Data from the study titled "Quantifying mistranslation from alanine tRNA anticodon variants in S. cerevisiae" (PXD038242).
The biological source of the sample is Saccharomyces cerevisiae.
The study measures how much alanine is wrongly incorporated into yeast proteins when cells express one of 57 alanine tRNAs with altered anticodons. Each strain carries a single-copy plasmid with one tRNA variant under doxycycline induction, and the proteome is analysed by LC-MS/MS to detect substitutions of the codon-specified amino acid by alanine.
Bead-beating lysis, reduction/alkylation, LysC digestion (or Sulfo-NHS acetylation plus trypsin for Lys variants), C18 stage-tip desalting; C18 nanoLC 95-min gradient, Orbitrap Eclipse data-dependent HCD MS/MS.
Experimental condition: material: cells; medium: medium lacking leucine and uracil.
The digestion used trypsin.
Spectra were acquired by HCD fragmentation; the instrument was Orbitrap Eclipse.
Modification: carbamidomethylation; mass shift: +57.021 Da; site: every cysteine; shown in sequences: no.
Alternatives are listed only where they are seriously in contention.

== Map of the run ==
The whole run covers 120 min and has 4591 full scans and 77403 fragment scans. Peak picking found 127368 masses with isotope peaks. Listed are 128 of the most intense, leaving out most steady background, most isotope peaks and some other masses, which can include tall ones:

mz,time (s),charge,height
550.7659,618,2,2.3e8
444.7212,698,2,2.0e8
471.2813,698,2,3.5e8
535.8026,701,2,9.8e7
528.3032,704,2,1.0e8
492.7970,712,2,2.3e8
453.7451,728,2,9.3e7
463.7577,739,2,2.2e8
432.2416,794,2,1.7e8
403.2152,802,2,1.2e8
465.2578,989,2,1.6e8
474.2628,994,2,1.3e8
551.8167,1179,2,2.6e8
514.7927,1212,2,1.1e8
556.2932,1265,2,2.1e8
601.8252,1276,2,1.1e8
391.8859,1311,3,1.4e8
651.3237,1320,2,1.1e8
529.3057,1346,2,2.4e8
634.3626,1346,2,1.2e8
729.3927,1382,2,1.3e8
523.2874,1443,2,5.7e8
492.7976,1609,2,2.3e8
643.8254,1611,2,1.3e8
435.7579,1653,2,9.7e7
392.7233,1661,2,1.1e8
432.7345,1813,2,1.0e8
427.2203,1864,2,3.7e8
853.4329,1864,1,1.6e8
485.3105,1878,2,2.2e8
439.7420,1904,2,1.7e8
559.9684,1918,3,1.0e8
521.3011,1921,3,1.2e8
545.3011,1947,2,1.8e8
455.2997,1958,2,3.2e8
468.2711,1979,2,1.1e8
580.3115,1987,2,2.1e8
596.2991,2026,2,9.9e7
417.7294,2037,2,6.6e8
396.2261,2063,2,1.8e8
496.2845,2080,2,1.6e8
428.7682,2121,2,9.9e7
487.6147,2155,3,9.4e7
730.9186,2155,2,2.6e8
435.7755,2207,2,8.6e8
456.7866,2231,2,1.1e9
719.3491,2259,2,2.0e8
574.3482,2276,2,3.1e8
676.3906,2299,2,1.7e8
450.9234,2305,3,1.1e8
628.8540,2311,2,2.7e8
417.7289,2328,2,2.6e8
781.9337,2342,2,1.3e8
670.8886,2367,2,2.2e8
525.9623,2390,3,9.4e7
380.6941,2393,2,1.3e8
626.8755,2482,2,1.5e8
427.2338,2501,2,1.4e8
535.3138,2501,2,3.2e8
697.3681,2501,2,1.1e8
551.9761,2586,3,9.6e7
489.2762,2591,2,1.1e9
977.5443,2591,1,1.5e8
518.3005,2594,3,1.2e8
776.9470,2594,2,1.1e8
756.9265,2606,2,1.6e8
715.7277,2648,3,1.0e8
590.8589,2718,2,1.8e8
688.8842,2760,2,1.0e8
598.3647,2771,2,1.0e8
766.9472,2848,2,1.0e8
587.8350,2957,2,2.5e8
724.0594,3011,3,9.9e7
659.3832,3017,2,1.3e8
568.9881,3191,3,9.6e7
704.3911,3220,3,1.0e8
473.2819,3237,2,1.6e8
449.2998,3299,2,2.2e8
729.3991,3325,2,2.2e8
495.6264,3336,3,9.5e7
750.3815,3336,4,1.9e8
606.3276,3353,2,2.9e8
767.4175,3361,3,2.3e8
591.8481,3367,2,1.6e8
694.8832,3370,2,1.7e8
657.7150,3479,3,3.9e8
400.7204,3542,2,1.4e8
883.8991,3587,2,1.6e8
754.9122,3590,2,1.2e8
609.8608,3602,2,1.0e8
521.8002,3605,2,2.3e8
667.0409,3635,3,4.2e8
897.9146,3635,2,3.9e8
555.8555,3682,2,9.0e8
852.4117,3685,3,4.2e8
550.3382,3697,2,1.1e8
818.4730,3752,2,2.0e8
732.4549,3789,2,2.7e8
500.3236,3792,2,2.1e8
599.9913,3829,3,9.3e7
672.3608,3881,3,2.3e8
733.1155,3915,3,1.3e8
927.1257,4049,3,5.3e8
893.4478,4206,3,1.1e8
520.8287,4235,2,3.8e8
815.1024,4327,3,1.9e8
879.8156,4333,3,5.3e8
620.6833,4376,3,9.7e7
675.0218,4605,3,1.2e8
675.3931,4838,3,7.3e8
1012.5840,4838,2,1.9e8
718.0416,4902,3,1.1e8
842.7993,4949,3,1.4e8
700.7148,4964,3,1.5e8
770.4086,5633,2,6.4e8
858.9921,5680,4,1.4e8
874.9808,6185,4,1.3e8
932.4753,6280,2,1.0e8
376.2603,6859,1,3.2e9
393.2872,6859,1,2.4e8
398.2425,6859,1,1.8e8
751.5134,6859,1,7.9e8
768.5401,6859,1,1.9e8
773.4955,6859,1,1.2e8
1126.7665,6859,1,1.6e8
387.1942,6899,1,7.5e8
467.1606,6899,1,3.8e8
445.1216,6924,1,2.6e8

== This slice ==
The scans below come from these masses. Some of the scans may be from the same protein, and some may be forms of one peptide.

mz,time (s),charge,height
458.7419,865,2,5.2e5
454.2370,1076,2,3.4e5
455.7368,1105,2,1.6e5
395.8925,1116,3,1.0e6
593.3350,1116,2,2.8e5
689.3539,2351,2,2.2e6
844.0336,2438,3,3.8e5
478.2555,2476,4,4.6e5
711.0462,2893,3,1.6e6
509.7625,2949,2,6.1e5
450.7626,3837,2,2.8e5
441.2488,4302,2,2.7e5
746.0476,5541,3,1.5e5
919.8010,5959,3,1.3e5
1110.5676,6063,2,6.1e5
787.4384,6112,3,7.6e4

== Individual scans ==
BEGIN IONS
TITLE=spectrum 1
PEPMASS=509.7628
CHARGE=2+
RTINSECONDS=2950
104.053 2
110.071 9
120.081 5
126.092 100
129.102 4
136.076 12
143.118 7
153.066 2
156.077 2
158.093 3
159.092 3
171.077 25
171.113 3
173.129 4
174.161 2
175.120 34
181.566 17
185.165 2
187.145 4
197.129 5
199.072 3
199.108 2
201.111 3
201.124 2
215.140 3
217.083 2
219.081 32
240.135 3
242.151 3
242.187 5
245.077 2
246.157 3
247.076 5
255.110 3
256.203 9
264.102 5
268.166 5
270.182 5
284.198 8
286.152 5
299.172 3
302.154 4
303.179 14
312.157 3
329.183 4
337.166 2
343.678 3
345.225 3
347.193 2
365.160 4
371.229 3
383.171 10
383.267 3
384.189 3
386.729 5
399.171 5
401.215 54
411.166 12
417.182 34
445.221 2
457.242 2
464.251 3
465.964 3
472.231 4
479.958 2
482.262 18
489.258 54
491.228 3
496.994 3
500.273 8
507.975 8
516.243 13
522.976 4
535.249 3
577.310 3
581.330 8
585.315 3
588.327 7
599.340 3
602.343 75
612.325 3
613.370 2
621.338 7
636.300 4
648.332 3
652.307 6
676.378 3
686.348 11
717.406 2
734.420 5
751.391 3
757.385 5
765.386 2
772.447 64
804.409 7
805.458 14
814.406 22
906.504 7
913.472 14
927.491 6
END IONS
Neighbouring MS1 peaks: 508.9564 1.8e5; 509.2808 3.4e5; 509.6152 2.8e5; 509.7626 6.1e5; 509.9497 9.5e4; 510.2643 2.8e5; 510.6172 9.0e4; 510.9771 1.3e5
Ion assignments: y1 +R at 175.120, y2 +Q at 303.179, y3 +W at 489.258, y4 +L at 602.343, y5 +K(+42.01) at 772.447, y5^2 at 386.729, b2 +DM at 247.076, b3 +K(+42.01) at 417.182, y1-NH3 at 158.093, y2-NH3 at 286.152, y3-NH3 at 472.231, y4-NH3 at 585.315, b3-H2O at 399.171, a2 at 219.081, immonium M at 104.053, immonium K(ac)-NH3 at 126.092, immonium K(ac) at 143.118, immonium W at 159.092
Peptide: DMK(+42.01)LWQR
Chance of being right: 0.99
Source protein: U3 small nucleolar RNA-associated protein 12 (DIP2, Q12220)

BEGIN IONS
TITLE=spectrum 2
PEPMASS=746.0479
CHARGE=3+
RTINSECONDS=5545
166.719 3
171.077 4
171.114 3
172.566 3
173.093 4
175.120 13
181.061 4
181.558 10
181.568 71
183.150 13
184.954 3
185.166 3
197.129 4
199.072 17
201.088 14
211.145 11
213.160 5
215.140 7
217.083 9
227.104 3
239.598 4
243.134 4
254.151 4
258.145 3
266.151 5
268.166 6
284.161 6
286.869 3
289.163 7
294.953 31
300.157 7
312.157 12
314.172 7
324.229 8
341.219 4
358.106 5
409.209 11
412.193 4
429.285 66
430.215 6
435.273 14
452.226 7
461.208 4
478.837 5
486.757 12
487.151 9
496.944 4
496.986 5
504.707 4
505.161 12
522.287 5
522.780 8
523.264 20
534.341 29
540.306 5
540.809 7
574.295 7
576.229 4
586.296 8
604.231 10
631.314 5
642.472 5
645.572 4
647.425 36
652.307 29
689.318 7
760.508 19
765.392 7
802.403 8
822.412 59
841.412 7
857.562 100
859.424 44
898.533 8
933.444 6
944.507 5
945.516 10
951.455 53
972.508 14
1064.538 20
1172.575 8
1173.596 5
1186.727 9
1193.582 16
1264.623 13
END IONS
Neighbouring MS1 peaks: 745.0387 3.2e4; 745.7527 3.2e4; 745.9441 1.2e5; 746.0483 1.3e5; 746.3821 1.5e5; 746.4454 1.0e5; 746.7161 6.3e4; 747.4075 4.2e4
Ion assignments: y1 +R at 175.120, y2 +N at 289.163, y3 +Y at 452.226, y4 +A at 523.264, y5 +E at 652.307, y6 +L at 765.392, y7 +G at 822.412, y8 +E at 951.455, y9 +I at 1064.538, y10 +E at 1193.582, y11 +A at 1264.623, b4 at 461.208, b5 +L at 574.295, b6 +D at 689.318, b7 +L at 802.403, b8 +G at 859.424, b9 +I at 972.508, y8-H2O at 933.444, b2-CH4SO at 197.129, b8-H2O at 841.412, int ALD at 300.157, int EAL at 314.172
Peptide: LM(+15.99)EALDLGIAEIEGLEAYNR
Chance of being right: 0.99
Source protein: U3 small nucleolar RNA-associated protein 12 (DIP2, Q12220)

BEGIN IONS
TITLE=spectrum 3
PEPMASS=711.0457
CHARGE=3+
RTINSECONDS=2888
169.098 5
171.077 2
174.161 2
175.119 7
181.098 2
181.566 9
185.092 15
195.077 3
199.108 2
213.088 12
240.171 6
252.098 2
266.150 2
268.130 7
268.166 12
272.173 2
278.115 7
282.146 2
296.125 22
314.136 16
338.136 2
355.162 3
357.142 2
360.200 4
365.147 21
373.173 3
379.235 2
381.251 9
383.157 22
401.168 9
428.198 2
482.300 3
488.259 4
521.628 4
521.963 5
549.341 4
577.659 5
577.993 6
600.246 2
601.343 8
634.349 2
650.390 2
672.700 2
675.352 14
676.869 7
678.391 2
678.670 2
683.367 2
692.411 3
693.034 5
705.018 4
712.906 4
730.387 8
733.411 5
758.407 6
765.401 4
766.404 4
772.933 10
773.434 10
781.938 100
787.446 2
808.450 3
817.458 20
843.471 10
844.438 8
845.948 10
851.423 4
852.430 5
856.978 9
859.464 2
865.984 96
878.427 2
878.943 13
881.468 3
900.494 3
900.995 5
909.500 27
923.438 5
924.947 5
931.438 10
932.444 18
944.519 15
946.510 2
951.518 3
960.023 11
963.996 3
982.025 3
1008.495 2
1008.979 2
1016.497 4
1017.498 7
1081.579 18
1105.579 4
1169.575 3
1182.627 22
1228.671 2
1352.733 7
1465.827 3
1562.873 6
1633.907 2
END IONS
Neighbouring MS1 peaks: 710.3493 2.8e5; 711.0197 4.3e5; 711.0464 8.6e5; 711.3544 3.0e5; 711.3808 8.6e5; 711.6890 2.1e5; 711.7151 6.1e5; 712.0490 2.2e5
Ion assignments: y1 +R at 175.119, y3 +GQ at 360.200, y4 +Q at 488.259, y5 +L at 601.343, y6 +E at 730.387, y7 +I at 843.471, y8 +T at 944.519, y9 +H at 1081.579, y10 +T at 1182.627, y11 +K(+42.01) at 1352.733, y11^2 at 676.869, y12 +L at 1465.827, y12^2 at 733.411, y13 +P at 1562.873, y13^2 at 781.938, y14 +A at 1633.907, y14^2 at 817.458, y15^2 +P at 865.984, y16^2 +S at 909.500, y17^2 +T at 960.023, y18^3 +P at 672.700, b2 +DP at 213.088, b3 +T at 314.136, b4 +S at 401.168, y13-H2O^2 at 772.933, y14-H2O^2 at 808.450, y15-H2O^2 at 856.978, y16-H2O^2 at 900.494, y16-NH3^2 at 900.995, y17-NH3^2 at 951.518, b2-H2O at 195.077, b3-H2O at 296.125, b4-H2O at 383.157, a2 at 185.092, a4 at 373.173, int PA at 169.098, int PT-H2O at 181.098, int PT at 199.108, int PAP at 266.150, int PAPL at 379.235, int PLK(+42.01) at 381.251, int PLK(+42.01)T at 482.300, int PAPLK(+42.01) at 549.341, int PAPLK(+42.01)T at 650.390, y13-H2O^2 M+1 at 773.434
Peptide: DPTSPAPLK(+42.01)THTIELQGQR
Chance of being right: 0.99
Source protein: U3 small nucleolar RNA-associated protein 12 (DIP2, Q12220)

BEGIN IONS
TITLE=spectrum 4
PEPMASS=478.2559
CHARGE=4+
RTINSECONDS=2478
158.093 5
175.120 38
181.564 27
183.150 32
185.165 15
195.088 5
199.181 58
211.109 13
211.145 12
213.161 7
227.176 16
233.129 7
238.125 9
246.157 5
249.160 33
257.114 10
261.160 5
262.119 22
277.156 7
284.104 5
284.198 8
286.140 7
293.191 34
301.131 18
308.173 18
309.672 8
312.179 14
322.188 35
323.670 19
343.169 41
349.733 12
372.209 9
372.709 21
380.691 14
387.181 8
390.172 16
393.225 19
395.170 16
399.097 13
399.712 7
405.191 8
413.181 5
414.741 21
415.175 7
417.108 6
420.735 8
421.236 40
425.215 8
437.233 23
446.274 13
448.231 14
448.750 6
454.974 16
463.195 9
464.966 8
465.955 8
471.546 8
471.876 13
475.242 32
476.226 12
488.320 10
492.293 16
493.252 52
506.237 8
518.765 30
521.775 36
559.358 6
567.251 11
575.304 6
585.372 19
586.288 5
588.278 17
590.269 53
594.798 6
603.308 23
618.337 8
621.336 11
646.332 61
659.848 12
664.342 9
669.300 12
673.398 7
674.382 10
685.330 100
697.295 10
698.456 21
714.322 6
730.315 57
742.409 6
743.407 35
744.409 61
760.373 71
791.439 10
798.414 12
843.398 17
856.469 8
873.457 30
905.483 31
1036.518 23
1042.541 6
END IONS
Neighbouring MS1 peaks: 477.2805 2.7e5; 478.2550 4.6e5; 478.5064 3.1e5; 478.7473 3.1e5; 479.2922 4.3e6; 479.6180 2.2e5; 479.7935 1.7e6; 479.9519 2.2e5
Ion assignments: y1 +R at 175.120, y2 +H at 312.179, y3 +Y at 475.242, y3^2 at 238.125, y4 +D at 590.269, y5 +K(+42.01) at 760.373, y5^2 at 380.691, y6 +L at 873.457, y6^2 at 437.233, y7 +Y at 1036.518, y7^2 at 518.765, y8^2 +I at 575.304, b5 at 664.342, y1-NH3 at 158.093, b4-H2O at 476.226, b5-H2O at 646.332, b5-H2O^2 at 323.670, b7-H2O at 856.469
Peptide: EGK(+42.01)HK(+42.01)PIYLK(+42.01)DYHR
Chance of being right: 0.80
Source protein: Protein KRI1 (KRI1, P42846), if the peptide is right

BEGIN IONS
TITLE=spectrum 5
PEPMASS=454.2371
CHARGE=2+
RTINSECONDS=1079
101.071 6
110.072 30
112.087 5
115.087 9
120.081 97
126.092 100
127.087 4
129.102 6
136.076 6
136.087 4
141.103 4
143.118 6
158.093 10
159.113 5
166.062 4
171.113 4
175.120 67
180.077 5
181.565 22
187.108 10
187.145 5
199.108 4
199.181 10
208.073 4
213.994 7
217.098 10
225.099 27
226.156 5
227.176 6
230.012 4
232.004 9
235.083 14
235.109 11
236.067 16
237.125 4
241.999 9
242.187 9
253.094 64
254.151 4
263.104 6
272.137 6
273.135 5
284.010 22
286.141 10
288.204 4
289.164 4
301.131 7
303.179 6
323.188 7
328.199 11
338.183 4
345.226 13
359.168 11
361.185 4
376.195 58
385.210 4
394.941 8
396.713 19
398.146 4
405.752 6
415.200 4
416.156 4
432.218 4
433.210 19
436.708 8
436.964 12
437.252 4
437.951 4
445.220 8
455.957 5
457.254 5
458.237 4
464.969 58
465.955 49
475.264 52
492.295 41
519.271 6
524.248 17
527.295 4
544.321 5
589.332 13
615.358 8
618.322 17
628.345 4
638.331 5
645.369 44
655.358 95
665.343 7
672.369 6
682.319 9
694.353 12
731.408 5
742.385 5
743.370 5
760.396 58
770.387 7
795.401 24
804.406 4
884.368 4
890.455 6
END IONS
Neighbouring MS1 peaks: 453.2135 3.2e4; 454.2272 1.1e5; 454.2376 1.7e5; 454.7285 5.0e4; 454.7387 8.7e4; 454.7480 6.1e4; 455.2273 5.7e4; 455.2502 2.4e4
Ion assignments: y1 +R at 175.120, y2 +N at 289.164, y3 +S at 376.195, y4 +V at 475.264, y5 +K(+42.01) at 645.369, y5^2 at 323.188, y6 +D at 760.396, b2 +FD at 263.104, b3 +K(+42.01) at 433.210, y1-NH3 at 158.093, y2-NH3 at 272.137, y3-NH3 at 359.168, y4-H2O at 457.254, y4-NH3 at 458.237, y5-NH3 at 628.345, y6-H2O at 742.385, y6-NH3 at 743.370, b3-H2O at 415.200, a2 at 235.109, int DK(+42.01)V at 385.210, immonium R-NH3 at 112.087, immonium F at 120.081, immonium K(ac)-NH3 at 126.092, immonium K(ac) at 143.118
Peptide: FDK(+42.01)VSNR
Chance of being right: 0.99
Source protein: Dihydrofolate synthetase (FOL3, Q12676)

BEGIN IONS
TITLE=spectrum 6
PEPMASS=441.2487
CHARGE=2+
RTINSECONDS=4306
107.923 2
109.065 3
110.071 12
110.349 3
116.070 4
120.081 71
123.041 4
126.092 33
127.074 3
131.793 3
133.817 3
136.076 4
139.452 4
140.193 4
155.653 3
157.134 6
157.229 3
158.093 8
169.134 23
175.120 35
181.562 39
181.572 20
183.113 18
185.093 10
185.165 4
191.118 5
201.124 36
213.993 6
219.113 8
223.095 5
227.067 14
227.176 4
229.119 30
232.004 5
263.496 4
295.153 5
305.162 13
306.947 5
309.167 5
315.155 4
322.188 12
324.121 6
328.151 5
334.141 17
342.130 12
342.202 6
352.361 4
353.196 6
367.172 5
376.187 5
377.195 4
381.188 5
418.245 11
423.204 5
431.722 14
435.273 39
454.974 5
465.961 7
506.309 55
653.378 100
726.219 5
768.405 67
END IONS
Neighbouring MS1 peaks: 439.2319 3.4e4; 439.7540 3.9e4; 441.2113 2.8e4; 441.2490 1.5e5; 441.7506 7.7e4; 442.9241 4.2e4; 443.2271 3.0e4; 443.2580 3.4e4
Ion assignments: y1 +R at 175.120, y2 +F at 322.188, y3 +L at 435.273, y4 +A at 506.309, y5 +F at 653.378, y6 +D at 768.405, b2 +LD at 229.119, b3 +F at 376.187, y1-NH3 at 158.093, y2-NH3 at 305.162, y3-NH3 at 418.245, a2 at 201.124, int FA-CO at 191.118, int FA at 219.113, int DFA at 334.141, immonium F at 120.081
Peptide: LDFALFR
Chance of being right: 0.99
Source protein: Small ribosomal subunit protein uS4m (NAM9, P27929)

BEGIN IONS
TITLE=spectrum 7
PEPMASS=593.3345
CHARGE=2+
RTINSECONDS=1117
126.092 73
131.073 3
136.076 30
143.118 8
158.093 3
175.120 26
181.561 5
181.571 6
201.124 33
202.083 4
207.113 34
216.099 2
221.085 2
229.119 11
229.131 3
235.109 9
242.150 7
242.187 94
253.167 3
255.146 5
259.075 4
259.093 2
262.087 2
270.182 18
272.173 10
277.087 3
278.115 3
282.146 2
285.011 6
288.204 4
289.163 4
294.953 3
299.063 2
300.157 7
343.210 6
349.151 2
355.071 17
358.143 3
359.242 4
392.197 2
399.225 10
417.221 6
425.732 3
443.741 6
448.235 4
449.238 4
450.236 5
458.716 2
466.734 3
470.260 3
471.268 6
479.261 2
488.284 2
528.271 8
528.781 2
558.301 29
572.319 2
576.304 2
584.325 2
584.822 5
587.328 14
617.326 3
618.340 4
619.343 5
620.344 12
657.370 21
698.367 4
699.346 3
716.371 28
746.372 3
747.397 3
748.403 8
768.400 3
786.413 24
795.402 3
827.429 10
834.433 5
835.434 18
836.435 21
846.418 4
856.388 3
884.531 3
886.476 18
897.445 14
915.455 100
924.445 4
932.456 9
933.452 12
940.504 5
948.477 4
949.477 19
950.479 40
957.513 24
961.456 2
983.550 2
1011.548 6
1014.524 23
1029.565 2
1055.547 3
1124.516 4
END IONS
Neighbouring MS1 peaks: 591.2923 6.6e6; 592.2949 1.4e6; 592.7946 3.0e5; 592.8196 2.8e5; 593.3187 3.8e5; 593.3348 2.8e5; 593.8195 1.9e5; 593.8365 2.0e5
Ion assignments: y1 +R at 175.120, y3 +IA at 359.242, y4 +E at 488.284, y5 +E at 617.326, y6 +E at 746.372, b6 at 827.429, b7 +I at 940.504, b8 +A at 1011.548, y1-NH3 at 158.093, y2-NH3 at 229.131, y8-NH3 at 1055.547, b2-NH3 at 253.167, a8 at 983.550, prec-H2O^2 at 584.325, prec-NH3^2 at 584.822, immonium K(ac)-NH3 at 126.092, immonium K(ac) at 143.118
Peptide: IRK(+42.01)EEEIAR
Chance of being right: 0.90
Source protein: U3 small nucleolar RNA-associated protein 12 (DIP2, Q12220)

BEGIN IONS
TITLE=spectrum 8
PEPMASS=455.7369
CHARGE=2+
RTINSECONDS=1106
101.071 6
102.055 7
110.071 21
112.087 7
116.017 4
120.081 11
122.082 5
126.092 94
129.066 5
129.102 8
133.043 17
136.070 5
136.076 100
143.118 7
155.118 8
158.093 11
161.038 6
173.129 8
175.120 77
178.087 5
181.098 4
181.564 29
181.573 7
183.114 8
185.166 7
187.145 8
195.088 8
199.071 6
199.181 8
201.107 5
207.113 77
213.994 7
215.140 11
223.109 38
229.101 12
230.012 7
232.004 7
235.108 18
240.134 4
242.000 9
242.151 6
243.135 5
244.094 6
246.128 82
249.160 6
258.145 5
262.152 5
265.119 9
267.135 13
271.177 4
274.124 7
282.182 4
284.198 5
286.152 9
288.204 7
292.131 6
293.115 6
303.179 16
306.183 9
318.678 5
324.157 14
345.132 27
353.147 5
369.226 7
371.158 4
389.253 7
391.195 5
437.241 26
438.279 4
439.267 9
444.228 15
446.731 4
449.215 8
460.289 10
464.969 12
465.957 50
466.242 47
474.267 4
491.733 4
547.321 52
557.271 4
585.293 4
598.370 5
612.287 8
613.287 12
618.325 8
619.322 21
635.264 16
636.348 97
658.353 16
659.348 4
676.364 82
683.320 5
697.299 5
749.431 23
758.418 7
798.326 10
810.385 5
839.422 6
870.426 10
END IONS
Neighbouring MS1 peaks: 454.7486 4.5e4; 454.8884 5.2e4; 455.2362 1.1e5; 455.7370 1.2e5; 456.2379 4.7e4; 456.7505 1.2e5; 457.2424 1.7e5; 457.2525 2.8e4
Ion assignments: y1 +R at 175.120, y2 +L at 288.204, y3 +T at 389.253, y4 +A at 460.289, y5 +S at 547.321, y6 +E at 676.364, y7 +Y at 839.422, b2 +AY at 235.108, y1-NH3 at 158.093, y2-NH3 at 271.177, y6-H2O at 658.353, a2 at 207.113, prec-H2O^2 at 446.731, immonium E at 102.055, immonium R-NH3 at 112.087, immonium Y at 136.076
Peptide: AYESATLR
Chance of being right: 0.99
Source protein: SPS-sensor component PTR3 (PTR3, P43606)

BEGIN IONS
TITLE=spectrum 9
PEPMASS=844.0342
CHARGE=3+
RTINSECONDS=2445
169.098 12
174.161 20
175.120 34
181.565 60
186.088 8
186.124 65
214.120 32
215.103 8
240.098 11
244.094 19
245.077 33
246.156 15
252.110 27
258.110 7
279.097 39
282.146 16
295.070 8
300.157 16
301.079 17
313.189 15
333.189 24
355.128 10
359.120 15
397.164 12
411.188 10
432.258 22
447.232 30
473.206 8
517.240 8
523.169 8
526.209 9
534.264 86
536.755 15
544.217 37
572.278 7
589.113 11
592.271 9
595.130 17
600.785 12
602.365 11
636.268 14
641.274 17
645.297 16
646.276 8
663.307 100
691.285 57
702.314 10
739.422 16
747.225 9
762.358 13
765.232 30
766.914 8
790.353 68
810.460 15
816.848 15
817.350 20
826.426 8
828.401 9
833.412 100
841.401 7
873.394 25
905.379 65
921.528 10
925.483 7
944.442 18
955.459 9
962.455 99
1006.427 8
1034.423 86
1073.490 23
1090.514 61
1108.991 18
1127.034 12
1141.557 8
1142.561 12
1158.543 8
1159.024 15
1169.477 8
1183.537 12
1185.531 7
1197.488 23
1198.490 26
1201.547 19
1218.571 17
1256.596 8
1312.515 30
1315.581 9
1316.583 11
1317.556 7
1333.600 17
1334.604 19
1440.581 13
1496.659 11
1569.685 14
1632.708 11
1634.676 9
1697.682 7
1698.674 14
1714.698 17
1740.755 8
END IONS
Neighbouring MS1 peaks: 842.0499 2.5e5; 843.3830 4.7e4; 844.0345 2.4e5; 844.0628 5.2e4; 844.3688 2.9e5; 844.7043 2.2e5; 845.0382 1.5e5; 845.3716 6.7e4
Ion assignments: y1 +R at 175.120, y2 +A at 246.156, y3 +S at 333.189, y4 +N at 447.232, y5 +S at 534.264, y6 +E at 663.307, y7 +K(+42.01) at 833.412, y8 +E at 962.455, y9 +Q at 1090.514, y10 +Q at 1218.571, y11 +D at 1333.600, y12 +Y at 1496.659, b2 +HN at 252.110, b4 +YE at 544.217, b5 +F at 691.285, b6 +V at 790.353, b7 +D at 905.379, b8 +E at 1034.423, b9 +Y at 1197.488, b10 +D at 1312.515, b11 +Q at 1440.581, b13 +QE at 1697.682, y5-NH3 at 517.240, y6-H2O at 645.297, y6-NH3 at 646.276, y8-H2O at 944.442, y9-NH3 at 1073.490, y9-H2O^2 at 536.755, y10-NH3 at 1201.547, y10-H2O^2 at 600.785, y11-H2O at 1315.581, y11-NH3 at 1316.583, b3-H2O at 397.164, b4-H2O at 526.209, b19-H2O^2 at 1169.477, a6 at 762.358, a8 at 1006.427, int VD at 215.103, int QE-H2O at 240.098, int DQ at 244.094, int DE at 245.077, int QE at 258.110, int YD at 279.097, int EK(+42.01)-H2O at 282.146, int EK(+42.01) at 300.157, int DEYD at 523.169, b9 M+1 at 1198.490, y11 M+1 at 1334.604, b13 M+1 at 1698.674
Peptide: HNYEFVDEYDQQEK(+42.01)ESNSAR
Chance of being right: 0.99
Source protein: U3 small nucleolar RNA-associated protein 12 (DIP2, Q12220)

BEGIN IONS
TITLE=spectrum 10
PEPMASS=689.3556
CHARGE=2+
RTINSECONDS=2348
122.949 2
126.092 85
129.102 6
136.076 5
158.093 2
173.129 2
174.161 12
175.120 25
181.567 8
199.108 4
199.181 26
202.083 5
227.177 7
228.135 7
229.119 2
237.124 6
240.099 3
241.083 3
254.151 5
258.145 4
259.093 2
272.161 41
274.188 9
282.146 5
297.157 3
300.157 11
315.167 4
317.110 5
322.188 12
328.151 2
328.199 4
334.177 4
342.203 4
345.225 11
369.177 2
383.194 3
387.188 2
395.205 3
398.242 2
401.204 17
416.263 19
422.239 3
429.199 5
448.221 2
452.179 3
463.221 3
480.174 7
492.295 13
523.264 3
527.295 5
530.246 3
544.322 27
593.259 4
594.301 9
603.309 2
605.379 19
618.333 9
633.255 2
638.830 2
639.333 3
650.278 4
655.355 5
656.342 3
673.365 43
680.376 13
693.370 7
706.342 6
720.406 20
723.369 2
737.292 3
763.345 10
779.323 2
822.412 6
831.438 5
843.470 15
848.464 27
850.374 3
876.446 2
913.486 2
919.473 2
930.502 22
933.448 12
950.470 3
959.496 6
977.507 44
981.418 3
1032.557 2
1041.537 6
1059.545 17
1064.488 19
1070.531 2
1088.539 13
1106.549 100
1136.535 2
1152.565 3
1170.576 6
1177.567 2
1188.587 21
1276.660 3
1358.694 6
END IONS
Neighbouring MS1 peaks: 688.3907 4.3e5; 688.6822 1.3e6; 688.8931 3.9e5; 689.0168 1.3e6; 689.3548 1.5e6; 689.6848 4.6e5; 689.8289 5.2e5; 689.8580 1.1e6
Ion assignments: y1 +R at 175.120, y2 +F at 322.188, y3 +K(+42.01) at 492.295, y4 +L at 605.379, y5 +D at 720.406, y6 +Q at 848.464, y7 +E at 977.507, y8 +E at 1106.549, y9 +K(+42.01) at 1276.660, y9^2 at 638.830, b2 +TK(+42.01) at 272.161, b3 +E at 401.204, b4 +E at 530.246, y1-NH3 at 158.093, y6-NH3 at 831.438, y7-H2O at 959.496, y8-H2O at 1088.539, b2-H2O at 254.151, b3-H2O at 383.194, int K(+42.01)EE at 429.199, immonium K(ac)-NH3 at 126.092, y9^2 M+1 at 639.333
Peptide: TK(+42.01)EEQDLK(+42.01)FR
Chance of being right: 0.90
Source protein: Protein KRI1 (KRI1, P42846)

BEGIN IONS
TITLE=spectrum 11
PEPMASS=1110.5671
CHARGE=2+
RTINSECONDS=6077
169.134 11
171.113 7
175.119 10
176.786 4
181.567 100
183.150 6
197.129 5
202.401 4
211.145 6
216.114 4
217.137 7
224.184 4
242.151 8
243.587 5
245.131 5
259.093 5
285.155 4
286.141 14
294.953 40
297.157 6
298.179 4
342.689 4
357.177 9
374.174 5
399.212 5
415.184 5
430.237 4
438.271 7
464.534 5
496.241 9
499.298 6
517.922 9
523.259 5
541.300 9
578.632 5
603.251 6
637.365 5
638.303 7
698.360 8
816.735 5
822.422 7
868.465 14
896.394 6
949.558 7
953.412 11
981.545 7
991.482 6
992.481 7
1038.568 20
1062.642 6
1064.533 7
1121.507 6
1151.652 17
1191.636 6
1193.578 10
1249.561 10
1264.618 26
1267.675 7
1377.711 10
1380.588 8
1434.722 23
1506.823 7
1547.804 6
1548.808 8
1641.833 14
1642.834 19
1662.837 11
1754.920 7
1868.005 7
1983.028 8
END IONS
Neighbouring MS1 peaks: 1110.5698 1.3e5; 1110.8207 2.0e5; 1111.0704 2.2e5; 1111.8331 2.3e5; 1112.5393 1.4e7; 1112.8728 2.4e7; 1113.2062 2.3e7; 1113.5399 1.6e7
Against scan 2, the neutral mass is about 16.00 Da lighter. Recurring here: that scan's y1, y4, y7, y9, y10 and y11.
Ion assignments: y1 +R at 175.119, y4 +AYN at 523.259, y7 +GLE at 822.422, y9 +IE at 1064.533, y10 +E at 1193.578, y11 +A at 1264.618, y12 +I at 1377.711, y13 +G at 1434.722, y14 +L at 1547.804, y15 +D at 1662.837, b2 +LM at 245.131, b3 +E at 374.174, a2 at 217.137, y14 M+1 at 1548.808
Peptide: LMEALDLGIAEIEGLEAYNR
Chance of being right: 0.99
Source protein: U3 small nucleolar RNA-associated protein 12 (DIP2, Q12220)

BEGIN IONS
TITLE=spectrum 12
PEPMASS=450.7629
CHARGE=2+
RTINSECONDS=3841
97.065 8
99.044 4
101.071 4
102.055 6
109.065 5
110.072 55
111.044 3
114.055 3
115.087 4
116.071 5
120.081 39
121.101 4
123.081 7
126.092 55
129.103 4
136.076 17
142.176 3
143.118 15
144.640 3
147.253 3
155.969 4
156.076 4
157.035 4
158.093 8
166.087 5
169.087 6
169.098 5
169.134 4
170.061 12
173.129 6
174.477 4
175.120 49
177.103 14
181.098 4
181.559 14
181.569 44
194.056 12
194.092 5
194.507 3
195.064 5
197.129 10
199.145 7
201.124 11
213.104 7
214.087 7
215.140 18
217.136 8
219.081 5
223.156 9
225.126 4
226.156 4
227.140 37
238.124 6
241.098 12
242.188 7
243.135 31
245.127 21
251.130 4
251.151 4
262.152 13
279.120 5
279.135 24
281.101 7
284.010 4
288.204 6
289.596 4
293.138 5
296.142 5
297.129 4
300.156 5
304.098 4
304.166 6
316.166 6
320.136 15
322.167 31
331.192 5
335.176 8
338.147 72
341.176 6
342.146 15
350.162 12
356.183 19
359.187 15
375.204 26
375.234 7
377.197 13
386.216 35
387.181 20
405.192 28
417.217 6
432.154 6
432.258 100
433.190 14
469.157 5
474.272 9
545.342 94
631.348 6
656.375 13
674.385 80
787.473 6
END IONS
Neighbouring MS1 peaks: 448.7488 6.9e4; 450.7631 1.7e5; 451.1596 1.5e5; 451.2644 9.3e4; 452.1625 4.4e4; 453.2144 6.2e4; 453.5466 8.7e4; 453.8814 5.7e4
Ion assignments: y1 +R at 175.120, y2 +S at 262.152, y3 +L at 375.234, y4 +G at 432.258, y5 +L at 545.342, y6 +E at 674.385, y7 +I at 787.473, b1 +(+42.01)-A at 114.055, b2 +I at 227.140, b3 +E at 356.183, y1-NH3 at 158.093, y2-NH3 at 245.127, y6-H2O at 656.375, a2 at 199.145, int ELG at 300.156, immonium E at 102.055
Peptide: (+42.01)-AIELGLSR
Chance of being right: 0.99
Source protein: Dihydrofolate synthetase (FOL3, Q12676)

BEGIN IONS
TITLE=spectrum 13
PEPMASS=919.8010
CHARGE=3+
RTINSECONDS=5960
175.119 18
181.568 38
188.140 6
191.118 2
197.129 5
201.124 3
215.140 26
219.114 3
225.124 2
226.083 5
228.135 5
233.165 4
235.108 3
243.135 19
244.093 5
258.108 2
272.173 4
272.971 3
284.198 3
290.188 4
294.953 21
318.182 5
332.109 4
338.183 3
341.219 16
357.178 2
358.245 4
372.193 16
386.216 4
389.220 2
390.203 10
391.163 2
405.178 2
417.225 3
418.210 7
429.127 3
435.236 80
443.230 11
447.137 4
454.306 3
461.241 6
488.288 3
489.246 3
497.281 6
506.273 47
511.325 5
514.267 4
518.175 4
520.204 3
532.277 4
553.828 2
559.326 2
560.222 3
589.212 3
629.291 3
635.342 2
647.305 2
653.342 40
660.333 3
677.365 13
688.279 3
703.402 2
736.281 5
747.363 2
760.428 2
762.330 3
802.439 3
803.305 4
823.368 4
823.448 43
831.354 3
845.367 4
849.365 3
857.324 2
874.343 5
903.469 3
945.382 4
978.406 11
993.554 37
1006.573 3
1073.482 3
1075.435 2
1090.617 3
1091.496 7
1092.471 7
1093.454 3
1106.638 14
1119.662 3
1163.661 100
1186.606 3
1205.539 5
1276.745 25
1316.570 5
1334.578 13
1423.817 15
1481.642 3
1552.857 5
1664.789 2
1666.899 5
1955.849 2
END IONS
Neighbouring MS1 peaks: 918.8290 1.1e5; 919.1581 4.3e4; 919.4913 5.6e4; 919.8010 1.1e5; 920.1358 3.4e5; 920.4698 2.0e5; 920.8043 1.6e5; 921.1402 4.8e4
Ion assignments: y1 +R at 175.119, y2 +Y at 338.183, y3 +P at 435.236, y4 +A at 506.273, y5 +F at 653.342, y6 +K(+42.01) at 823.448, y7 +K(+42.01) at 993.554, y7^2 at 497.281, y8 +L at 1106.638, y8^2 at 553.828, y9 +G at 1163.661, y10 +I at 1276.745, y11 +F at 1423.817, y12 +E at 1552.857, y13 +N at 1666.899, b2 +EI at 243.135, b3 +F at 390.203, b4 +A at 461.241, b5 +A at 532.277, b6 +D at 647.305, b7 +D at 762.330, b9 +TD at 978.406, b10 +L at 1091.496, b11 +N at 1205.539, b12 +E at 1334.578, b13 +F at 1481.642, y3-H2O at 417.225, y3-NH3 at 418.210, y4-NH3 at 489.246, b2-H2O at 225.124, b3-H2O at 372.193, b4-H2O at 443.230, b5-H2O at 514.267, b6-H2O at 629.291, b8-H2O at 845.367, b10-H2O at 1073.482, b12-H2O at 1316.570, a2 at 215.140, int FA-CO at 191.118, int FA at 219.114, int NE-H2O at 226.083, int LN at 228.135, int NE at 244.093, int AAD at 258.108, int LK(+42.01) at 284.198, int K(+42.01)F-CO at 290.188, int K(+42.01)F at 318.182, int DDT at 332.109, int K(+42.01)K(+42.01) at 341.219, int LNE at 357.178, int K(+42.01)FA at 389.220, int NEF at 391.163, int FAAD at 405.178, int DDTD at 447.137, int LK(+42.01)K(+42.01) at 454.306, int K(+42.01)K(+42.01)F at 488.288, int GLK(+42.01)K(+42.01) at 511.325, int K(+42.01)K(+42.01)FA at 559.326
Peptide: EIFAADDTDLNEFIGLK(+42.01)K(+42.01)FAPYR
Chance of being right: 0.90
Source protein: Protein KRI1 (KRI1, P42846)

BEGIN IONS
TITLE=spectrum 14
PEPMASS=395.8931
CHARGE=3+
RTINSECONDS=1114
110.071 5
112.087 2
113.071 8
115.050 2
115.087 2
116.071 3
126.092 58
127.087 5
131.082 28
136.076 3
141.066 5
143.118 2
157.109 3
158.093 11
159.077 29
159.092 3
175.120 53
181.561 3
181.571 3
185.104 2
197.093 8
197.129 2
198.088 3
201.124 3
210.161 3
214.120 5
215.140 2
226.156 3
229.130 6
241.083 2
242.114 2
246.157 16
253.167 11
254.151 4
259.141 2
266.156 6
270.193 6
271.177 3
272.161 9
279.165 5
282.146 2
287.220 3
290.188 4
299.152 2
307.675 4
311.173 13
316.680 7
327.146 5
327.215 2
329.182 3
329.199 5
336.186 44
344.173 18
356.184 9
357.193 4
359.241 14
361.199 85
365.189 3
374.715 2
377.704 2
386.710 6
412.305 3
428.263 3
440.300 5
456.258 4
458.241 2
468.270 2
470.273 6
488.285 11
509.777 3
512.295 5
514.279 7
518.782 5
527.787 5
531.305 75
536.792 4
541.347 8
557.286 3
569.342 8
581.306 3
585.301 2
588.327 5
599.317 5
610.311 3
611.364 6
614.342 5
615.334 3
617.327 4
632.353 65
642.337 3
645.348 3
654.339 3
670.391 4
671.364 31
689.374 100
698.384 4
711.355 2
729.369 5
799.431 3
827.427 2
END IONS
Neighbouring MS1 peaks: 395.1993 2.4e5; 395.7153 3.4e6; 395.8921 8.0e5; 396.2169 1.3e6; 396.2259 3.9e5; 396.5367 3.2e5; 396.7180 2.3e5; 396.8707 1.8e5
The same neutral mass as scan 7, in a different charge state and at about the same time. Recurring here: that scan's b6, y1, y3, y4 and y5.
Ion assignments: y1 +R at 175.120, y2 +A at 246.157, y3 +I at 359.241, y4 +E at 488.285, y5 +E at 617.327, y8^2 +RK(+42.01)E at 536.792, b2 +IR at 270.193, b3 +K(+42.01) at 440.300, b4 +E at 569.342, b5 +E at 698.384, b6 +E at 827.427, y1-H2O at 157.109, y1-NH3 at 158.093, y2-NH3 at 229.130, y4-H2O at 470.273, y5-H2O at 599.317, y8-H2O^2 at 527.787, b2-NH3 at 253.167, b2-NH3^2 at 127.087, a3 at 412.305, a4 at 541.347, a5 at 670.391, a6 at 799.431, immonium R-NH3 at 112.087, immonium K(ac)-NH3 at 126.092, immonium K(ac) at 143.118
Peptide: IRK(+42.01)EEEIAR
Chance of being right: 0.99
Source protein: U3 small nucleolar RNA-associated protein 12 (DIP2, Q12220)

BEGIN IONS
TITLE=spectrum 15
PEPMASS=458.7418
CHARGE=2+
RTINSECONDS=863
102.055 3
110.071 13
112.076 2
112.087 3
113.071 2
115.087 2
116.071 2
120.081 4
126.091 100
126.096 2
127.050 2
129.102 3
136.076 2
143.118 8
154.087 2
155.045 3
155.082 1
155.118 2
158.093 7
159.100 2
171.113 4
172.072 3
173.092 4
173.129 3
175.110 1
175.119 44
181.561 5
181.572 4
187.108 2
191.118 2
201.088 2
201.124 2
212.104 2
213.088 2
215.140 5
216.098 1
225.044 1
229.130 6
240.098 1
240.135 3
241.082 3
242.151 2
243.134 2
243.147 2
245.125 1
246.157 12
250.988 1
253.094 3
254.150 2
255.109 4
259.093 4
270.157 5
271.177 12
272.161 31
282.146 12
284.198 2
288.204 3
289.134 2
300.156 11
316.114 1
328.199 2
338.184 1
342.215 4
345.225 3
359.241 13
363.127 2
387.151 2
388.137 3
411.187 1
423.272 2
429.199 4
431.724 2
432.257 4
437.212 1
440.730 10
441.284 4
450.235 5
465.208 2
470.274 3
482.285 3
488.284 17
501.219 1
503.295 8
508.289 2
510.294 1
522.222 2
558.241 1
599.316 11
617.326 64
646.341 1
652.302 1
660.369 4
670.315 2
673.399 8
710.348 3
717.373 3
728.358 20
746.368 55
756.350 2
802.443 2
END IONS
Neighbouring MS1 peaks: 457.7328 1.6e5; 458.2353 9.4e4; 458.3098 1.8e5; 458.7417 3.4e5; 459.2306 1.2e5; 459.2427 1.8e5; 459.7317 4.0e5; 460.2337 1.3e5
Relative to scan 7, the neutral mass is about 269.19 Da lighter. Recurring here: scan 7's y1, y3, y4, y5 and y6. Shifted by that mass: scan 7's b6 to 558.241 (b4 here).
Ion assignments: y1 +R at 175.119, y2 +A at 246.157, y3 +I at 359.241, y4 +E at 488.284, y5 +E at 617.326, y6 +E at 746.368, b2 +K(+42.01)E at 300.156, b3 +E at 429.199, b4 +E at 558.241, y1-NH3 at 158.093, y2-NH3 at 229.130, y3-NH3 at 342.215, y4-H2O at 470.274, y5-H2O at 599.316, y6-H2O at 728.358, b2-H2O at 282.146, b3-H2O at 411.187, a1 at 143.118, a2 at 272.161, int EI-CO at 215.140, int EE-H2O at 241.082, int EI at 243.134, int EE at 259.093, int EEE at 388.137, int EEEI at 501.219, immonium E at 102.055, immonium R-NH3 at 112.087, immonium K(ac)-NH3 at 126.091
Peptide: K(+42.01)EEEIAR
Chance of being right: 0.80
Runners-up: (+42.01)-KEEEIAR (0.15)
Localization is not certain.
Source protein: U3 small nucleolar RNA-associated protein 12 (DIP2, Q12220)

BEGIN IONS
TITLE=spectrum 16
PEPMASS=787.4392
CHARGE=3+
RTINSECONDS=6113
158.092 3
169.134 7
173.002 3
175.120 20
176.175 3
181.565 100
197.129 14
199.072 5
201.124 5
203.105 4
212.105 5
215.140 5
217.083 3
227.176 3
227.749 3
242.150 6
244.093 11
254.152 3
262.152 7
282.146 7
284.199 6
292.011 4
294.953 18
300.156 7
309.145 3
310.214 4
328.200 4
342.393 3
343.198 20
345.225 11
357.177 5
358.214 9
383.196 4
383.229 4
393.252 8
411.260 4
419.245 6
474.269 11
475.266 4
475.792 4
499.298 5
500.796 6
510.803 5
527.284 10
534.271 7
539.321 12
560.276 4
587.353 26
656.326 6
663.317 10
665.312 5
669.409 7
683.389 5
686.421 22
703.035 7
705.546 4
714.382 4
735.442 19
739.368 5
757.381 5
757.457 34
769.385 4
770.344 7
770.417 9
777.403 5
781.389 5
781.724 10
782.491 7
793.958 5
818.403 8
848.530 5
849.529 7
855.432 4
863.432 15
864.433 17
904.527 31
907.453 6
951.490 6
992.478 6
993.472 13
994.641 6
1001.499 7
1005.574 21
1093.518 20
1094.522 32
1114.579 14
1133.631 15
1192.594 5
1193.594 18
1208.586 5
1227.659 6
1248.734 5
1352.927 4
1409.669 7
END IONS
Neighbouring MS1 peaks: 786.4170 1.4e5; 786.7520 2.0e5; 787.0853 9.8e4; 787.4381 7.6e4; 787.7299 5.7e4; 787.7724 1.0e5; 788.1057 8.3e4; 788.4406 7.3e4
Ion assignments: y1 +R at 175.120, y2 +K(+42.01) at 345.225, y3 +E at 474.269, y4 +L at 587.353, y5 +V at 686.421, y6 +A at 757.457, y7 +F at 904.527, y8 +T at 1005.574, y9 +Q at 1133.631, b3 +GGE at 244.093, b4 +I at 357.177, b5 +K(+42.01) at 527.284, b6 +E at 656.326, b7 +T at 757.381, b9 +PF at 1001.499, b10 +L at 1114.579, b11 +L at 1227.659, y1-NH3 at 158.092, y2-NH3 at 328.200, y13-NH3^2 at 793.958, b7-H2O at 739.368, int GEI-H2O at 282.146, int AVL at 284.199, int GEI at 300.156, int LQT at 343.198, int PFL at 358.214
Peptide: GGEIK(+42.01)ETPFLLQTFAVLEK(+42.01)R
Chance of being right: 0.90
Source protein: Small ribosomal subunit protein uS4m (NAM9, P27929)

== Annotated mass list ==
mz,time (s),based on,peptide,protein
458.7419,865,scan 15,K(+42.01)EEEIAR (site uncertain),DIP2
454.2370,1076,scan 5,FDK(+42.01)VSNR,FOL3
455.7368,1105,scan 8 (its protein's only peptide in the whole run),AYESATLR,PTR3 (rests on one peptide)
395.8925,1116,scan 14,IRK(+42.01)EEEIAR,DIP2
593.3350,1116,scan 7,IRK(+42.01)EEEIAR,DIP2
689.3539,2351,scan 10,TK(+42.01)EEQDLK(+42.01)FR,KRI1
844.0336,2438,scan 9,HNYEFVDEYDQQEK(+42.01)ESNSAR,DIP2
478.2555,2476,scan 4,EGK(+42.01)HK(+42.01)PIYLK(+42.01)DYHR (uncertain),"KRI1, if the peptide is right"
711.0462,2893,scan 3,DPTSPAPLK(+42.01)THTIELQGQR,DIP2
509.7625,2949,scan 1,DMK(+42.01)LWQR,DIP2
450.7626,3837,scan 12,(+42.01)-AIELGLSR,FOL3
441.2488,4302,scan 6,LDFALFR,NAM9
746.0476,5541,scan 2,LM(+15.99)EALDLGIAEIEGLEAYNR,DIP2
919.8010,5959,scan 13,EIFAADDTDLNEFIGLK(+42.01)K(+42.01)FAPYR,KRI1
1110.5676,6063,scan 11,LMEALDLGIAEIEGLEAYNR,DIP2
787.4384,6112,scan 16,GGEIK(+42.01)ETPFLLQTFAVLEK(+42.01)R,NAM9

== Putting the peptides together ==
- Scans 1, 2, 3, 7, 9, 11, 14 and 15: 6 peptides of U3 small nucleolar RNA-associated protein 12 (DIP2, Q12220). These scans cover residues 286-294, 373-391, 752-778 and 916-935 of its 943 residues.
- Scans 5 and 12: 2 peptides of Dihydrofolate synthetase (FOL3, Q12676). These scans cover residues 2-9 and 283-289 of its 427 residues.
- Scans 6 and 16: 2 peptides of Small ribosomal subunit protein uS4m (NAM9, P27929). These scans cover residues 85-111 of its 486 residues.
- Scans 10 and 13: 2 peptides of Protein KRI1 (KRI1, P42846). These scans cover residues 472-481 and 496-518 of its 591 residues. Scan 4 may belong here too.